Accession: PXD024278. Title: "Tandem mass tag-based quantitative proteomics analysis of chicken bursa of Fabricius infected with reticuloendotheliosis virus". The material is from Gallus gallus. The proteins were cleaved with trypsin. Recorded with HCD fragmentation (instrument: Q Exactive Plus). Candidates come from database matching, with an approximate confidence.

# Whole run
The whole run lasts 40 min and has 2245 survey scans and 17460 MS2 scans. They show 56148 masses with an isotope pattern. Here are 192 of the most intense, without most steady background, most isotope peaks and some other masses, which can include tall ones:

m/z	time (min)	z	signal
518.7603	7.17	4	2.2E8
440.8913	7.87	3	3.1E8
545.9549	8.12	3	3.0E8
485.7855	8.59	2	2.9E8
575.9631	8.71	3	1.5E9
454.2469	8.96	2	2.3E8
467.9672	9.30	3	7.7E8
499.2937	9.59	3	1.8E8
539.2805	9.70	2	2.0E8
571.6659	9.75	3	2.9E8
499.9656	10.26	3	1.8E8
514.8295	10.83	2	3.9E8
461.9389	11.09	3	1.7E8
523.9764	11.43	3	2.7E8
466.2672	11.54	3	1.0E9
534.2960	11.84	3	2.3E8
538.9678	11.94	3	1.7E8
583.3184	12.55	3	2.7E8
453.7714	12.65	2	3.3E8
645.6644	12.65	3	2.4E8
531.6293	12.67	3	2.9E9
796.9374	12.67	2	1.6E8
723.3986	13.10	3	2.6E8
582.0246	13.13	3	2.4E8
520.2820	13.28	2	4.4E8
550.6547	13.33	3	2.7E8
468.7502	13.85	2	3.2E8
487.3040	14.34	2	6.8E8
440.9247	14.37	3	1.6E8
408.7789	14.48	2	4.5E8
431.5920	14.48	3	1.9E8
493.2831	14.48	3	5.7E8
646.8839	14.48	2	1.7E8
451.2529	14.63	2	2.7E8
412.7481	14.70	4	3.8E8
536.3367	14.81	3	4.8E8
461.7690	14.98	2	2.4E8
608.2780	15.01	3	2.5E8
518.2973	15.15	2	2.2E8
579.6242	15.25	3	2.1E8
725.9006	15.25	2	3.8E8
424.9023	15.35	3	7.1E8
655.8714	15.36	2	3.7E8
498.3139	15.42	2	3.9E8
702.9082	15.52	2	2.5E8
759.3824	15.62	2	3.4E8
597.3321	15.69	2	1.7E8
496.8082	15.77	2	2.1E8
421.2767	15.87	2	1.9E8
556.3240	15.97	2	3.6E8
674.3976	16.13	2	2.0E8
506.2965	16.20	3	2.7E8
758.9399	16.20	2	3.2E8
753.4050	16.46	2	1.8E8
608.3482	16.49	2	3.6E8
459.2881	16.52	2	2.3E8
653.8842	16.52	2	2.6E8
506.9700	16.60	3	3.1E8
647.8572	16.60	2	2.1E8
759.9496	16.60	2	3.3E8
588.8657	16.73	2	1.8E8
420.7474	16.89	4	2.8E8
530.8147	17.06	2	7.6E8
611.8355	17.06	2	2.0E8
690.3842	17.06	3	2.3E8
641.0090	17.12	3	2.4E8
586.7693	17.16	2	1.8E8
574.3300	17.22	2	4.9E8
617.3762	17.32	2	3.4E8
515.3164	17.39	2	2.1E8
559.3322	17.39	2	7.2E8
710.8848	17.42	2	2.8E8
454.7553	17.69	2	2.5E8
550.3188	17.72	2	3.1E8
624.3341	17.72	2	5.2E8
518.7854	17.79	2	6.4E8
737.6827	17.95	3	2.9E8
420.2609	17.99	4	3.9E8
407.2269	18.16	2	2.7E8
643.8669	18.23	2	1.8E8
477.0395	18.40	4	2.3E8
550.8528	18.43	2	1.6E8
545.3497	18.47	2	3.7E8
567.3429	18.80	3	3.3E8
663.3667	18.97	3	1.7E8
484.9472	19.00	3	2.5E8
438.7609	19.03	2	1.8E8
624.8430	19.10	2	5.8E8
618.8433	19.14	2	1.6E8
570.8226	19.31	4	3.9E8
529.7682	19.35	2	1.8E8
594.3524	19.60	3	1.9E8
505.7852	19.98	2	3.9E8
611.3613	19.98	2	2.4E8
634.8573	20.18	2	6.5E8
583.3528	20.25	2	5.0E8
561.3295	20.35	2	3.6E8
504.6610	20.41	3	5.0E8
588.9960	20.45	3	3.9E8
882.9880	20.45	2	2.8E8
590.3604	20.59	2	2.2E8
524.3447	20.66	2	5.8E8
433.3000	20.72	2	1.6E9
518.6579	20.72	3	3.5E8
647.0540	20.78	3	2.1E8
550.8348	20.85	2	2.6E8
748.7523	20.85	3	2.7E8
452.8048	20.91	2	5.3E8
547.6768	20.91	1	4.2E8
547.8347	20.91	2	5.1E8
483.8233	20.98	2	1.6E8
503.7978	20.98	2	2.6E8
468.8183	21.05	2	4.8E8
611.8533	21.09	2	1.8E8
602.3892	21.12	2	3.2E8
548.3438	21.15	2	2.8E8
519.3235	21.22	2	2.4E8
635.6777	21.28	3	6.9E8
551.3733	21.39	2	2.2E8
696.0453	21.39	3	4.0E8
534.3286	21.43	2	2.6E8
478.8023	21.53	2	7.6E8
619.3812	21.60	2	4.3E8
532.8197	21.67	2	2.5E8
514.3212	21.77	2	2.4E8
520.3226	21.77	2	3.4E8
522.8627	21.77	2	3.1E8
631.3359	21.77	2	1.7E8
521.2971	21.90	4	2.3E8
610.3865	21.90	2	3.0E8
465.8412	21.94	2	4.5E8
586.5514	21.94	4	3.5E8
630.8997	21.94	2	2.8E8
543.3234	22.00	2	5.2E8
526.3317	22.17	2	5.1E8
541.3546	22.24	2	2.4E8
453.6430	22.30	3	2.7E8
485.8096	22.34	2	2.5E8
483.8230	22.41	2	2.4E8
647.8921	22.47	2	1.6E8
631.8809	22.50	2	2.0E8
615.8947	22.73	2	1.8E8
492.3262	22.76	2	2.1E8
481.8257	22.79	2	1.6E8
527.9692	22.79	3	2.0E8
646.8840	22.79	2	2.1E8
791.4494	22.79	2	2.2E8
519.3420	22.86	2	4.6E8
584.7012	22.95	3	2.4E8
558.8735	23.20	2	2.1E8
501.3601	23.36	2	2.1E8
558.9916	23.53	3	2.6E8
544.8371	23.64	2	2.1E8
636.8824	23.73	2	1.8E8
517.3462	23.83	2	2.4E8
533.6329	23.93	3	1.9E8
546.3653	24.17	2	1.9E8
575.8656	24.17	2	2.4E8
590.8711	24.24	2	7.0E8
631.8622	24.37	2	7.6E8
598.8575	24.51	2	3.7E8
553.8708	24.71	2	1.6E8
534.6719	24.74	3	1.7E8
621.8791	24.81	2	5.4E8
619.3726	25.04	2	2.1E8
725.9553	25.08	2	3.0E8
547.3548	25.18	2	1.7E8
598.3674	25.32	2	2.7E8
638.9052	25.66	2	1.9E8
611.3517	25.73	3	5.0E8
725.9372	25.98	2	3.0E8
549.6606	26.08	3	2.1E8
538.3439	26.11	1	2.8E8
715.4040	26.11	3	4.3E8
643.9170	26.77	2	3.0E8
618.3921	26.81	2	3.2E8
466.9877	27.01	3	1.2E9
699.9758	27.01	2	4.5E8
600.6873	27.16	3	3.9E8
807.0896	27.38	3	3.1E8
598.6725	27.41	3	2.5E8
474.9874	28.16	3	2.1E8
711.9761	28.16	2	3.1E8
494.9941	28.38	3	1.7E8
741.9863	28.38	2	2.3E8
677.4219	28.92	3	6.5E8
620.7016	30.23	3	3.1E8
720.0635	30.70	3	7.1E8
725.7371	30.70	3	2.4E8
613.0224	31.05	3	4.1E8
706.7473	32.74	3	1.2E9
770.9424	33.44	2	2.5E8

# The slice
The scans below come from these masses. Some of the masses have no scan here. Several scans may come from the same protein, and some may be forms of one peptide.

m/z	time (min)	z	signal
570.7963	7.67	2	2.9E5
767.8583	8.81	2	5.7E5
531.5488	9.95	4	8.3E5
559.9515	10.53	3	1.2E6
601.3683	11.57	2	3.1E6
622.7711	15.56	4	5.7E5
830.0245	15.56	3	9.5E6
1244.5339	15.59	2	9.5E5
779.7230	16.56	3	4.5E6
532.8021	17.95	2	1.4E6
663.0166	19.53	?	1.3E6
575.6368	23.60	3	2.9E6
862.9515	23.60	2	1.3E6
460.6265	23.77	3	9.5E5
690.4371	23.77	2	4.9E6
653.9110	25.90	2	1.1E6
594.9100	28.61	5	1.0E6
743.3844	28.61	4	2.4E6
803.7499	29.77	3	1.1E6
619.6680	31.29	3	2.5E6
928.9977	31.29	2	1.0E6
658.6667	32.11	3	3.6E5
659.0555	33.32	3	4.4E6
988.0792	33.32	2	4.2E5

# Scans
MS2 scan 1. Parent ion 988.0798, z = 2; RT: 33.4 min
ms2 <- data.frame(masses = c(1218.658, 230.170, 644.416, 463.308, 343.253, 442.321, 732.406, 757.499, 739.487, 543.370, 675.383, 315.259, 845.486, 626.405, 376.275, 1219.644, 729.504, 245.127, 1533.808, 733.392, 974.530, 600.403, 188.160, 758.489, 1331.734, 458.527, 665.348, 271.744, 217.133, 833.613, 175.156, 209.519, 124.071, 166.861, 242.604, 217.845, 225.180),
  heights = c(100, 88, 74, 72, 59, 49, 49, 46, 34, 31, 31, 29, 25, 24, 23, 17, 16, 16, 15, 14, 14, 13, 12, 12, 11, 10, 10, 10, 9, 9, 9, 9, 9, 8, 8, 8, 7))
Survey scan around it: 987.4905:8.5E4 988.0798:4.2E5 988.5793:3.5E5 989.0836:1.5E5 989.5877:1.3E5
Best candidate: [TMT6plex]-IVTTLPFEIGPDSK[TMT6plex]
Confidence: confident
Runners-up: none close
Fragment matches: 376.275 y1+ | 463.308 y2+ | 675.383 y4+ | 732.406 y5+ | 845.486 y6+ | 974.530 y7+ | 1218.658 y9+ | 1331.734 y10+ | 343.253 b1+ | 442.321 b2+ | 543.370 b3+ | 644.416 b4+ | 757.499 b5+ | 626.405 b4-H2O+ | 739.487 b5-H2O+ | 315.259 a1+ | 729.504 a5+ | 217.133 int(PF-CO) | 245.127 int(PF) | 230.170 cleaved tag

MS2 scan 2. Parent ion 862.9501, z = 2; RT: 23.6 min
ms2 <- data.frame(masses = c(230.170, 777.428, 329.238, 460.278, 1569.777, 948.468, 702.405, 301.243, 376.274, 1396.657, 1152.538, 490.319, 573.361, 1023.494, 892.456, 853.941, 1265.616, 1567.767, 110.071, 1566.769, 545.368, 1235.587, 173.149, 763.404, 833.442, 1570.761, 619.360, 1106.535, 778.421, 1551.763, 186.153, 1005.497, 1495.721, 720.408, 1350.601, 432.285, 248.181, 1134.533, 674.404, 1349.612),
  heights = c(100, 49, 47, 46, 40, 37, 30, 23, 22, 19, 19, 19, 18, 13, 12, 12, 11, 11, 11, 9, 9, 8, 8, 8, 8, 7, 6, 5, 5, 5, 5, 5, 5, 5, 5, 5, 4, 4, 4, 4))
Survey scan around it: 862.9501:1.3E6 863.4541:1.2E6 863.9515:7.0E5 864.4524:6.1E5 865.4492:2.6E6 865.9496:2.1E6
Best candidate: [TMT6plex]-VMIEMDGTENK[TMT6plex]
Confidence: confident
Runners-up: none close
Fragment matches: 376.274 y1+ | 490.319 y2+ | 619.360 y3+ | 720.408 y4+ | 777.428 y5+ | 892.456 y6+ | 1023.494 y7+ | 1152.538 y8+ | 1265.616 y9+ | 1396.657 y10+ | 329.238 b1+ | 460.278 b2+ | 573.361 b3+ | 702.405 b4+ | 833.442 b5+ | 948.468 b6+ | 1005.497 b7+ | 1106.535 b8+ | 1235.587 b9+ | 1349.612 b10+ | 1134.533 y8-H2O+ | 301.243 a1+ | 432.285 a2+ | 545.368 a3+ | 674.404 a4+ | 853.941 parent-H2O++ | 230.170 cleaved tag

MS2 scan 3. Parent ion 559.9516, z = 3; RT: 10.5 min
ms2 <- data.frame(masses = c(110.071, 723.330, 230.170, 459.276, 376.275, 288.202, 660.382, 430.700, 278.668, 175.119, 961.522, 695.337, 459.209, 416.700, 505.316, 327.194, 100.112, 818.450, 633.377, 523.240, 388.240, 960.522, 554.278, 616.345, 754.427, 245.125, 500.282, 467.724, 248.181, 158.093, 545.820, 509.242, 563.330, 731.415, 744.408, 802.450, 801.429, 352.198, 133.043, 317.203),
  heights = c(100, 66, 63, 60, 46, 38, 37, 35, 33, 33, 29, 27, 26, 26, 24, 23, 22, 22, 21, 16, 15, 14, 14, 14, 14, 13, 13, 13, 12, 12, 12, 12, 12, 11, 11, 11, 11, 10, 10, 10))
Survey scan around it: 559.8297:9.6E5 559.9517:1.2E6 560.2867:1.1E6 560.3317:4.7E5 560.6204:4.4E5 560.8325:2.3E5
Best candidate: [TMT6plex]-FC[Carbamidomethyl]GEHGQQEK[TMT6plex]
Confidence: confident
Runners-up: none close
Fragment matches: 376.275 y1+ | 505.316 y2+ | 633.377 y3+ | 818.450 y5+ | 723.330 b4+ | 430.700 b5++ | 459.209 b6++ | 523.240 b7++ | 616.345 y3-NH3+ | 744.408 y4-NH3+ | 801.429 y5-NH3+ | 695.337 a4+ | 554.278 parent-NH3+++ | 110.071 Imm-H | 133.043 Imm-C(cam) | 230.170 cleaved tag

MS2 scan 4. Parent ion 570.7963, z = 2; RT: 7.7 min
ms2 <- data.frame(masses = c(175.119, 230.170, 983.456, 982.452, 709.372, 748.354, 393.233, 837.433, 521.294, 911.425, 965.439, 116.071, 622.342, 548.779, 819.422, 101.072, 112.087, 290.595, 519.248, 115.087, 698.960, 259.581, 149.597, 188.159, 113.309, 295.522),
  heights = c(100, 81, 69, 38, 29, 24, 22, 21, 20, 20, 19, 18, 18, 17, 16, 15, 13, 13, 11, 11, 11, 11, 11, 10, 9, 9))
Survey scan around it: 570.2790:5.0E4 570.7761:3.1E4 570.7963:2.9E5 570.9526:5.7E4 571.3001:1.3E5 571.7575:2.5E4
Best candidate: [TMT6plex]-YQTSQER
Confidence: confident
Runners-up: none close
Fragment matches: 175.119 y1+ | 519.248 y4+ | 748.354 y6+ | 393.233 b1+ | 521.294 b2+ | 622.342 b3+ | 709.372 b4+ | 837.433 b5+ | 819.422 b5-H2O+ | 101.072 Imm-Q | 112.087 Imm-R-NH3 | 230.170 cleaved tag

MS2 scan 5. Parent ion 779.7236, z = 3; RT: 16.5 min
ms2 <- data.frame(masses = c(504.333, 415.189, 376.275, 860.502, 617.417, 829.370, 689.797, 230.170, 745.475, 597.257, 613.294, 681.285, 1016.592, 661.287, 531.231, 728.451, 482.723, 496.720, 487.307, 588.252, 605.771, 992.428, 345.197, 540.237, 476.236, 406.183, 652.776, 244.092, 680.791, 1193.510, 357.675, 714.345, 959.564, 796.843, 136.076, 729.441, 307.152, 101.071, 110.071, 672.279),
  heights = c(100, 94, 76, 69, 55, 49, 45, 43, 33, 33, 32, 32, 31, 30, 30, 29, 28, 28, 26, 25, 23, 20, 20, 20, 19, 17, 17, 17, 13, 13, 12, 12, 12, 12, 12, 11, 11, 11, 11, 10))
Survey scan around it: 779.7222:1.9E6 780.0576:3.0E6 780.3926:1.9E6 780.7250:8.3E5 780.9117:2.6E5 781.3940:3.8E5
Best candidate: [TMT6plex]-DMHTDYSNQGVDQLQK[TMT6plex]
Confidence: confident
Runners-up: none close
Fragment matches: 376.275 y1+ | 504.333 y2+ | 617.417 y3+ | 745.475 y4+ | 860.502 y5+ | 959.564 y6+ | 1016.592 y7+ | 345.197 b1+ | 476.236 b2+ | 613.294 b3+ | 307.152 b3++ | 714.345 b4+ | 357.675 b4++ | 829.370 b5+ | 415.189 b5++ | 992.428 b6+ | 496.720 b6++ | 540.237 b7++ | 1193.510 b8+ | 597.257 b8++ | 661.287 b9++ | 689.797 b10++ | 796.843 b12++ | 487.307 y2-NH3+ | 728.451 y4-NH3+ | 406.183 b5-H2O++ | 531.231 b7-H2O++ | 588.252 b8-H2O++ | 652.776 b9-NH3++ | 680.791 b10-H2O++ | 681.285 b10-NH3++ | 244.092 int(DQ) | 101.071 Imm-Q | 110.071 Imm-H | 136.076 Imm-Y | 230.170 cleaved tag

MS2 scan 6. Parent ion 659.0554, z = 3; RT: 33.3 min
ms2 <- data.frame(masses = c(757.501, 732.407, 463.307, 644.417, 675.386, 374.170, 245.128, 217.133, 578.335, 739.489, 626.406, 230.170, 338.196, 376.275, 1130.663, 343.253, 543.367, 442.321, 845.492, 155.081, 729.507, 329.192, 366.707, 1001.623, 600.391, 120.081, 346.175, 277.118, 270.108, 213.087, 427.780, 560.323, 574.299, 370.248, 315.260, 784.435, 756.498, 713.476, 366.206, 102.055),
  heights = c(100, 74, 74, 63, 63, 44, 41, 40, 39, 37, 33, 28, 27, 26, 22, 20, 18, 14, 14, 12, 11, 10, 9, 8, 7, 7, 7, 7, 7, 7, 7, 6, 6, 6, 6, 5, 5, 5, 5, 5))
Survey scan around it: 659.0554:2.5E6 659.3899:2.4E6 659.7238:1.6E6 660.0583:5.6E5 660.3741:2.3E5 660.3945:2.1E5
The same neutral mass as scan 1, in a different charge state and at about the same time. Recurring here: scan 1's b3+, b4+, b5+, y1+, y2+, y4+, y5+ and y6+.
Best candidate: [TMT6plex]-IVTTLPFEIGPDSK[TMT6plex]
Confidence: confident
Runners-up: none close
Fragment matches: 376.275 y1+ | 463.307 y2+ | 578.335 y3+ | 675.386 y4+ | 338.196 y4++ | 732.407 y5+ | 366.707 y5++ | 845.492 y6+ | 343.253 b1+ | 442.321 b2+ | 543.367 b3+ | 644.417 b4+ | 757.501 b5+ | 1001.623 b7+ | 1130.663 b8+ | 560.323 y3-H2O+ | 329.192 y4-H2O++ | 626.406 b4-H2O+ | 739.489 b5-H2O+ | 315.260 a1+ | 729.507 a5+ | 155.081 int(GP) | 213.087 int(PD) | 217.133 int(PF-CO) | 245.128 int(PF) | 270.108 int(GPD) | 277.118 int(FE) | 374.170 int(PFE) | 102.055 Imm-E | 120.081 Imm-F | 230.170 cleaved tag

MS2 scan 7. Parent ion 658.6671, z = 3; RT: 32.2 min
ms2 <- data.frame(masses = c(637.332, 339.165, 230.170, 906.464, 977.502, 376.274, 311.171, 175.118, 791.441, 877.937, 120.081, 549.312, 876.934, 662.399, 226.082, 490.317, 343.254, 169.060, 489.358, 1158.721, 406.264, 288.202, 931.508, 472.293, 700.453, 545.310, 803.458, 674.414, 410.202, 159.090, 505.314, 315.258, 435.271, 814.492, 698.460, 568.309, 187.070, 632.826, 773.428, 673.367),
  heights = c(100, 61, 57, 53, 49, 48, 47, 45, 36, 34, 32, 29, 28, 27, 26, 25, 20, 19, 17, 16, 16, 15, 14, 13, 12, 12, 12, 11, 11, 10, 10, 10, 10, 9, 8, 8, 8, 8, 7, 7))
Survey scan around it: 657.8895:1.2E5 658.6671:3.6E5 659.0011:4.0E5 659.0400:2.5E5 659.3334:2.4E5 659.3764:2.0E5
Best candidate: unidentified

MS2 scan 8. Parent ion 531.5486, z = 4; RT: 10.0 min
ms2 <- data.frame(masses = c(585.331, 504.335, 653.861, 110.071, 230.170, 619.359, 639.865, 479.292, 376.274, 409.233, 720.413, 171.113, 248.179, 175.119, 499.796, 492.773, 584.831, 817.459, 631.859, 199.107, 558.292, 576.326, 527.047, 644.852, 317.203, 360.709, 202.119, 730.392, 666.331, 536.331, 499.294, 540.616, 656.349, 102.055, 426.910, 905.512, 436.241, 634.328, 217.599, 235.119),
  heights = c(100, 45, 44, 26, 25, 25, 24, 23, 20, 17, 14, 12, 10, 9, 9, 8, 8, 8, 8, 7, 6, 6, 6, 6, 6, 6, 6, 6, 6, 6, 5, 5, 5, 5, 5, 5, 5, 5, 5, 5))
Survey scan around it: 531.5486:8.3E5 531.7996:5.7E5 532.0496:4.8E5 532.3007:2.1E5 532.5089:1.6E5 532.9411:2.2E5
Best candidate: [TMT6plex]-SGPEK[TMT6plex]PDHPTN[Deamidated]QK[TMT6plex]
Confidence: confident
Runners-up: none close
Fragment matches: 376.274 y1+ | 504.335 y2+ | 619.359 y3+ | 720.413 y4+ | 360.709 y4++ | 817.459 y5+ | 409.233 y5++ | 317.203 b1+ | 479.292 b5++ | 585.331 b7++ | 653.861 b8++ | 436.241 b8+++ | 540.616 b11+++ | 576.326 b7-H2O++ | 644.852 b8-H2O++ | 527.047 parent-H2O++++ | 171.113 int(PT-CO) | 199.107 int(PT) | 235.119 int(HP) | 102.055 Imm-E | 110.071 Imm-H | 230.170 cleaved tag

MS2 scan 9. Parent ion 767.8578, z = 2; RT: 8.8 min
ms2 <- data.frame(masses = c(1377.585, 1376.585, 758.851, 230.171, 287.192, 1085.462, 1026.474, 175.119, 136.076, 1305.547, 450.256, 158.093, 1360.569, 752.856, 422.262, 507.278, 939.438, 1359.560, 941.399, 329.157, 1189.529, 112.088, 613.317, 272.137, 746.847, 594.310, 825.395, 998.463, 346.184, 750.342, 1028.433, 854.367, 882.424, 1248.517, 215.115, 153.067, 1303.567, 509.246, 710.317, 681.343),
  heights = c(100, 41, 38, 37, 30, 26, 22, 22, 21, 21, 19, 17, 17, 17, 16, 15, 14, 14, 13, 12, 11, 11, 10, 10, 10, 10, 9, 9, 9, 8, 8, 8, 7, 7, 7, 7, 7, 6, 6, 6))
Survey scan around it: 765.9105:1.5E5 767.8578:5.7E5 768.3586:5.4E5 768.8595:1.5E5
Best candidate: [TMT6plex]-GYGSSSGGGSYGGGR
Confidence: confident
Runners-up: none close
Fragment matches: 175.119 y1+ | 346.184 y4+ | 509.246 y5+ | 710.317 y8+ | 854.367 y10+ | 941.399 y11+ | 1028.433 y12+ | 1085.462 y13+ | 1248.517 y14+ | 287.192 b1+ | 450.256 b2+ | 507.278 b3+ | 594.310 b4+ | 681.343 b5+ | 825.395 b7+ | 882.424 b8+ | 939.438 b9+ | 1026.474 b10+ | 1189.529 b11+ | 1303.567 b13+ | 158.093 y1-NH3+ | 215.115 y2-NH3+ | 272.137 y3-NH3+ | 329.157 y4-NH3+ | 422.262 a2+ | 758.851 parent-H2O++ | 112.088 Imm-R-NH3 | 136.076 Imm-Y | 230.171 cleaved tag

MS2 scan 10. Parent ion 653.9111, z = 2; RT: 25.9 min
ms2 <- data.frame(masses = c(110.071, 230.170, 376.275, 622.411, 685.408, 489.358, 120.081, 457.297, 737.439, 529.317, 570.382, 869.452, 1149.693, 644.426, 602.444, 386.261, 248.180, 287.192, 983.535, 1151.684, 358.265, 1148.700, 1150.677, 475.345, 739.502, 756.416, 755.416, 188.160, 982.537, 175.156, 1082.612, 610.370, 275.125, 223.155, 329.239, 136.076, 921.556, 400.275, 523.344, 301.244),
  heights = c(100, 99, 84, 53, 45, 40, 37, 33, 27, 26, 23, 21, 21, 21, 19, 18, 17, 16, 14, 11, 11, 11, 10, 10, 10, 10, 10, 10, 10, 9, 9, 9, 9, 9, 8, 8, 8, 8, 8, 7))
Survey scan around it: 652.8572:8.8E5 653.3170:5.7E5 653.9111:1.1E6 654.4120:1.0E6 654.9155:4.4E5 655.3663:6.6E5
Best candidate: [TMT6plex]-GVAIN[Deamidated]FVK[TMT6plex]
Confidence: confident
Runners-up: none close
Fragment matches: 376.275 y1+ | 475.345 y2+ | 622.411 y3+ | 737.439 y4+ | 921.556 y6+ | 287.192 b1+ | 386.261 b2+ | 457.297 b3+ | 570.382 b4+ | 685.408 b5+ | 358.265 a2+ | 120.081 Imm-F | 230.170 cleaved tag

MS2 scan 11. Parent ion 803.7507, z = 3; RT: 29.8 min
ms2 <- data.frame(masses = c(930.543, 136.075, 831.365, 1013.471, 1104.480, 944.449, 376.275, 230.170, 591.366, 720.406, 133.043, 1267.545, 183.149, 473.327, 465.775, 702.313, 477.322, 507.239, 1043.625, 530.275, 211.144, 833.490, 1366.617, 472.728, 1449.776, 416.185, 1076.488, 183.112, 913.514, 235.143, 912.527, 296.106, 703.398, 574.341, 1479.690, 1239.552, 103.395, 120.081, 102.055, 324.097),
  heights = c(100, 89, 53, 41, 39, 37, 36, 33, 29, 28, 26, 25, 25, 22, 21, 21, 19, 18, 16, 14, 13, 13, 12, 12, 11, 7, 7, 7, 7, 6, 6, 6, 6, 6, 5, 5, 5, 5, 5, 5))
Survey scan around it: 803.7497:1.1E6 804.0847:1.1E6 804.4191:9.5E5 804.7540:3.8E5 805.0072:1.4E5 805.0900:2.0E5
Best candidate: [TMT6plex]-GQDGDELC[Carbamidomethyl]YVLPLENTK[TMT6plex]
Confidence: confident
Runners-up: none close
Fragment matches: 376.275 y1+ | 477.322 y2+ | 591.366 y3+ | 720.406 y4+ | 833.490 y5+ | 930.543 y6+ | 465.775 y6++ | 1043.625 y7+ | 530.275 b3+ | 831.365 b6+ | 944.449 b7+ | 1104.480 b8+ | 1267.545 b9+ | 1366.617 b10+ | 1479.690 b11+ | 574.341 y3-NH3+ | 912.527 y6-H2O+ | 913.514 y6-NH3+ | 1076.488 a8+ | 1239.552 a9+ | 183.149 int(LP-CO) | 211.144 int(LP) | 296.106 int(C[Carbamidomethyl]Y-CO) | 324.097 int(C[Carbamidomethyl]Y) | 102.055 Imm-E | 133.043 Imm-C(cam) | 136.075 Imm-Y | 230.170 cleaved tag

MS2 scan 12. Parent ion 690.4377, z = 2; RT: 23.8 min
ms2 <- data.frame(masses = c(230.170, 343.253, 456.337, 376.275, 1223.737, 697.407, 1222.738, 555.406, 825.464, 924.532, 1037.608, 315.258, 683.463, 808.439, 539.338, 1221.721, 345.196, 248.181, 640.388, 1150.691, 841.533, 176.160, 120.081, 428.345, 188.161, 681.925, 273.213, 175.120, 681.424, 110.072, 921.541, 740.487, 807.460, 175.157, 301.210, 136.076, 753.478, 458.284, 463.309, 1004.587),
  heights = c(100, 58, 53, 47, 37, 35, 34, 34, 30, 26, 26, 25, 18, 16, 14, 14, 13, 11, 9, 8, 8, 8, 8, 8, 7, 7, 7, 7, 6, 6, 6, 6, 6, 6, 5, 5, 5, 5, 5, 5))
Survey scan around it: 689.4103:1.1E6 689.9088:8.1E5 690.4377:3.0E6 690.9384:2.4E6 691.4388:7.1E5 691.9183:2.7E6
Best candidate: [TMT6plex]-LLVQGTYK[TMT6plex]
Confidence: confident
Runners-up: none close
Fragment matches: 376.275 y1+ | 539.338 y2+ | 640.388 y3+ | 697.407 y4+ | 825.464 y5+ | 924.532 y6+ | 1037.608 y7+ | 343.253 b1+ | 456.337 b2+ | 555.406 b3+ | 683.463 b4+ | 740.487 b5+ | 841.533 b6+ | 1004.587 b7+ | 807.460 y5-H2O+ | 808.439 y5-NH3+ | 315.258 a1+ | 428.345 a2+ | 681.424 parent-H2O++ | 681.925 parent-NH3++ | 136.076 Imm-Y | 230.170 cleaved tag

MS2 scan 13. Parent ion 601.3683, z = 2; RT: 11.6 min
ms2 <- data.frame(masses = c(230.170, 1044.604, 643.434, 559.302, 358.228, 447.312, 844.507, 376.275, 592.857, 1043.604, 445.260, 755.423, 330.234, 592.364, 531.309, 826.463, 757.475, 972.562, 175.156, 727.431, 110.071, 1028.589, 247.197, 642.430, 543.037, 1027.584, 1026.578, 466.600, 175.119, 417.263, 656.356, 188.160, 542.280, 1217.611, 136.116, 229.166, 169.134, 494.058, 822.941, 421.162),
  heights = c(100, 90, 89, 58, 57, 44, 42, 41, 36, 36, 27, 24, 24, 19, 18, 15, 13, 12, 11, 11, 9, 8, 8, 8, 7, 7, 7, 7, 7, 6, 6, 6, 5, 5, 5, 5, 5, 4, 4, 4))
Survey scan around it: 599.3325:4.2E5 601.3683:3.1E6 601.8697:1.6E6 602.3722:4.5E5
Best candidate: [TMT6plex]-QSNPVAK[TMT6plex]
Confidence: confident
Runners-up: none close
Fragment matches: 376.275 y1+ | 447.312 y2+ | 643.434 y4+ | 757.475 y5+ | 844.507 y6+ | 358.228 b1+ | 445.260 b2+ | 559.302 b3+ | 656.356 b4+ | 755.423 b5+ | 826.463 b6+ | 542.280 b3-NH3+ | 330.234 a1+ | 417.263 a2+ | 531.309 a3+ | 727.431 a5+ | 592.364 parent-H2O++ | 592.857 parent-NH3++ | 230.170 cleaved tag

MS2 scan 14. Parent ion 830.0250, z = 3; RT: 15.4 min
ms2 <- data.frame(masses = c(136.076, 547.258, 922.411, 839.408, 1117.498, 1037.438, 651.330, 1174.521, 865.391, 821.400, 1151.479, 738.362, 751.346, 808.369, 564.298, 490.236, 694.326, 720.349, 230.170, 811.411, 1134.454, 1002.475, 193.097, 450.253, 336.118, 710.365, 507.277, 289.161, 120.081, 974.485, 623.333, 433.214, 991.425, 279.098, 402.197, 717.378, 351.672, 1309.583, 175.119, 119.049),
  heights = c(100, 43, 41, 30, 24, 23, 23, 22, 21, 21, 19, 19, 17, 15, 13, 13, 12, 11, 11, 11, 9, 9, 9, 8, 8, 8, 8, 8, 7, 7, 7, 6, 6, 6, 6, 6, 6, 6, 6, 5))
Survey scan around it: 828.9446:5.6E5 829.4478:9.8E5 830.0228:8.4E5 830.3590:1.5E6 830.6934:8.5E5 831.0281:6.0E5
Best candidate: [TMT6plex]-GYGGSSTYDGYNN[Deamidated]GGGGFGGGSGGR
Confidence: confident
Runners-up: none close
Fragment matches: 175.119 y1+ | 289.161 y3+ | 433.214 y5+ | 490.236 y6+ | 547.258 y7+ | 694.326 y8+ | 751.346 y9+ | 808.369 y10+ | 865.391 y11+ | 922.411 y12+ | 1037.438 y13+ | 1151.479 y14+ | 450.253 b2+ | 507.277 b3+ | 564.298 b4+ | 651.330 b5+ | 738.362 b6+ | 839.408 b7+ | 1002.475 b8+ | 1117.498 b9+ | 1174.521 b10+ | 1134.454 y14-NH3+ | 720.349 b6-H2O+ | 821.400 b7-H2O+ | 623.333 a5+ | 710.365 a6+ | 811.411 a7+ | 279.098 int(YD) | 336.118 int(YDG) | 120.081 Imm-F | 136.076 Imm-Y | 230.170 cleaved tag

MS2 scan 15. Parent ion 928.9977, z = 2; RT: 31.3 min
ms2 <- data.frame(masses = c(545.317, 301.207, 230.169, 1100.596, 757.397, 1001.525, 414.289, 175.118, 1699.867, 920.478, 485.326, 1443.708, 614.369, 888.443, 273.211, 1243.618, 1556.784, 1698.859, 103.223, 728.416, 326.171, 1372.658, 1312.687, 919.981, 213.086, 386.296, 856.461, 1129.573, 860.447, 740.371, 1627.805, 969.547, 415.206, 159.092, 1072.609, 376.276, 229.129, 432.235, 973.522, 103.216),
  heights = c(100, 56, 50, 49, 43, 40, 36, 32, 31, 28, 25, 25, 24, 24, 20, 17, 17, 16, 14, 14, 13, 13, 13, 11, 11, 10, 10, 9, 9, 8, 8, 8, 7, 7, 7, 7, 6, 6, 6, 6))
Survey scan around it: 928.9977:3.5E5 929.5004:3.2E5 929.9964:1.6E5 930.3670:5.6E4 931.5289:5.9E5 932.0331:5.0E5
Best candidate: [TMT6plex]-ALAENC[Carbamidomethyl]LVPDLWAR
Confidence: confident
Runners-up: none close
Fragment matches: 175.118 y1+ | 432.235 y3+ | 545.317 y4+ | 757.397 y6+ | 856.461 y7+ | 969.547 y8+ | 1129.573 y9+ | 1243.618 y10+ | 1372.658 y11+ | 1443.708 y12+ | 1556.784 y13+ | 301.207 b1+ | 414.289 b2+ | 485.326 b3+ | 614.369 b4+ | 728.416 b5+ | 888.443 b6+ | 1001.525 b7+ | 1100.596 b8+ | 1312.687 b10+ | 229.129 y2-NH3+ | 415.206 y3-NH3+ | 740.371 y6-NH3+ | 273.211 a1+ | 386.296 a2+ | 860.447 a6+ | 919.981 parent-H2O++ | 920.478 parent-NH3++ | 213.086 int(PD) | 326.171 int(PDL) | 159.092 Imm-W | 230.169 cleaved tag

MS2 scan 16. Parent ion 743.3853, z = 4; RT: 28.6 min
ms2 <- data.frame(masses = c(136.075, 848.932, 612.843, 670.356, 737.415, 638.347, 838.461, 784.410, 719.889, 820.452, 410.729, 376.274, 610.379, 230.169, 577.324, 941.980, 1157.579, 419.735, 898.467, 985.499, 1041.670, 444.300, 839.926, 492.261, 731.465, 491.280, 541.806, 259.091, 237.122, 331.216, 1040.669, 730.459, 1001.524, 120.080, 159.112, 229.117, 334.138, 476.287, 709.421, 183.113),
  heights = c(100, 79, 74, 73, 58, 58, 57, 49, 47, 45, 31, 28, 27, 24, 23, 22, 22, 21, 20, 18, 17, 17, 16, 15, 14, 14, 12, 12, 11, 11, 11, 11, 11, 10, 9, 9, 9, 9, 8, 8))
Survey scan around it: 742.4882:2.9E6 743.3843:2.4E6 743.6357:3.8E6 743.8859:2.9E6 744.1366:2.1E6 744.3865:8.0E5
Best candidate: [TMT6plex]-GFGFVTYSSVEEVDAAMNARPHK[TMT6plex]
Confidence: confident
Runners-up: none close
Fragment matches: 376.274 y1+ | 610.379 y3+ | 476.287 y6++ | 541.806 y7++ | 577.324 y8++ | 612.843 y9++ | 670.356 y10++ | 719.889 y11++ | 784.410 y12++ | 848.932 y13++ | 898.467 y14++ | 941.980 y15++ | 985.499 y16++ | 491.280 b3+ | 638.347 b4+ | 737.415 b5+ | 838.461 b6+ | 1001.524 b7+ | 839.926 y13-H2O++ | 820.452 b6-H2O+ | 1157.579 b9-H2O+ | 709.421 a5+ | 229.117 int(VE) | 259.091 int(EE) | 120.080 Imm-F | 136.075 Imm-Y | 230.169 cleaved tag

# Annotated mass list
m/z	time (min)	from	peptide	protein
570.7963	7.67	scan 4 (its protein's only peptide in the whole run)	[TMT6plex]-YQTSQER	USP6 (rests on one peptide)
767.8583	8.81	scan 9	[TMT6plex]-GYGSSSGGGSYGGGR	a variant or close relative of HNRNPA1
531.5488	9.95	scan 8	[TMT6plex]-SGPEK[TMT6plex]PDHPTN[Deamidated]QK[TMT6plex]	SART3
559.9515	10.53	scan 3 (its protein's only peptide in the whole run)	[TMT6plex]-FC[Carbamidomethyl]GEHGQQEK[TMT6plex]	TRMT13 (rests on one peptide)
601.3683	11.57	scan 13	[TMT6plex]-QSNPVAK[TMT6plex]	SART3
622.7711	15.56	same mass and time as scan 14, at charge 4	[TMT6plex]-GYGGSSTYDGYNN[Deamidated]GGGGFGGGSGGR	HNRNPA1
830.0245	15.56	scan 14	[TMT6plex]-GYGGSSTYDGYNN[Deamidated]GGGGFGGGSGGR	HNRNPA1
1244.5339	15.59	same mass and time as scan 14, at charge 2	[TMT6plex]-GYGGSSTYDGYNN[Deamidated]GGGGFGGGSGGR	HNRNPA1
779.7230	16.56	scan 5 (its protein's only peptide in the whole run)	[TMT6plex]-DMHTDYSNQGVDQLQK[TMT6plex]	TYMS (rests on one peptide)
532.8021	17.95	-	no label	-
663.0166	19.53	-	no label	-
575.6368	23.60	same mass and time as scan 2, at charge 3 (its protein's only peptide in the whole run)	[TMT6plex]-VMIEMDGTENK[TMT6plex]	ENO3 (rests on one peptide)
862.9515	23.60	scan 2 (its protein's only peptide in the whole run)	[TMT6plex]-VMIEMDGTENK[TMT6plex]	ENO3 (rests on one peptide)
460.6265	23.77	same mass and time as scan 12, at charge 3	[TMT6plex]-LLVQGTYK[TMT6plex]	CPD
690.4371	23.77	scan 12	[TMT6plex]-LLVQGTYK[TMT6plex]	CPD
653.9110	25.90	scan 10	[TMT6plex]-GVAIN[Deamidated]FVK[TMT6plex]	EIF4A3
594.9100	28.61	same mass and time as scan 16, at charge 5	[TMT6plex]-GFGFVTYSSVEEVDAAMNARPHK[TMT6plex]	HNRNPA1
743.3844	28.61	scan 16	[TMT6plex]-GFGFVTYSSVEEVDAAMNARPHK[TMT6plex]	HNRNPA1
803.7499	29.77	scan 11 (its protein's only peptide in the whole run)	[TMT6plex]-GQDGDELC[Carbamidomethyl]YVLPLENTK[TMT6plex]	ABCA9 (rests on one peptide)
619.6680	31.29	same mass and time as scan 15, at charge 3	[TMT6plex]-ALAENC[Carbamidomethyl]LVPDLWAR	SART3
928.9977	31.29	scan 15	[TMT6plex]-ALAENC[Carbamidomethyl]LVPDLWAR	SART3
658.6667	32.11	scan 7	no label	-
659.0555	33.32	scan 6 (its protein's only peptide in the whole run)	[TMT6plex]-IVTTLPFEIGPDSK[TMT6plex]	Uncharacterized protein (A0A8V0XN83) (rests on one peptide)
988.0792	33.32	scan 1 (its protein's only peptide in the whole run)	[TMT6plex]-IVTTLPFEIGPDSK[TMT6plex]	Uncharacterized protein (A0A8V0XN83) (rests on one peptide)

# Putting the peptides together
- Scans 8, 13 and 15: 3 peptides of Spliceosome associated factor 3, U4/U6 recycling protein (SART3, A0A8V0ZQW6). These scans cover residues 309-322, 642-654 and 894-900 of its 935 residues.
- Scans 9, 14 and 16: 3 peptides of Heterogeneous nuclear ribonucleoprotein A1 (HNRNPA1, A0A8V0ZRC6) or of its close relatives.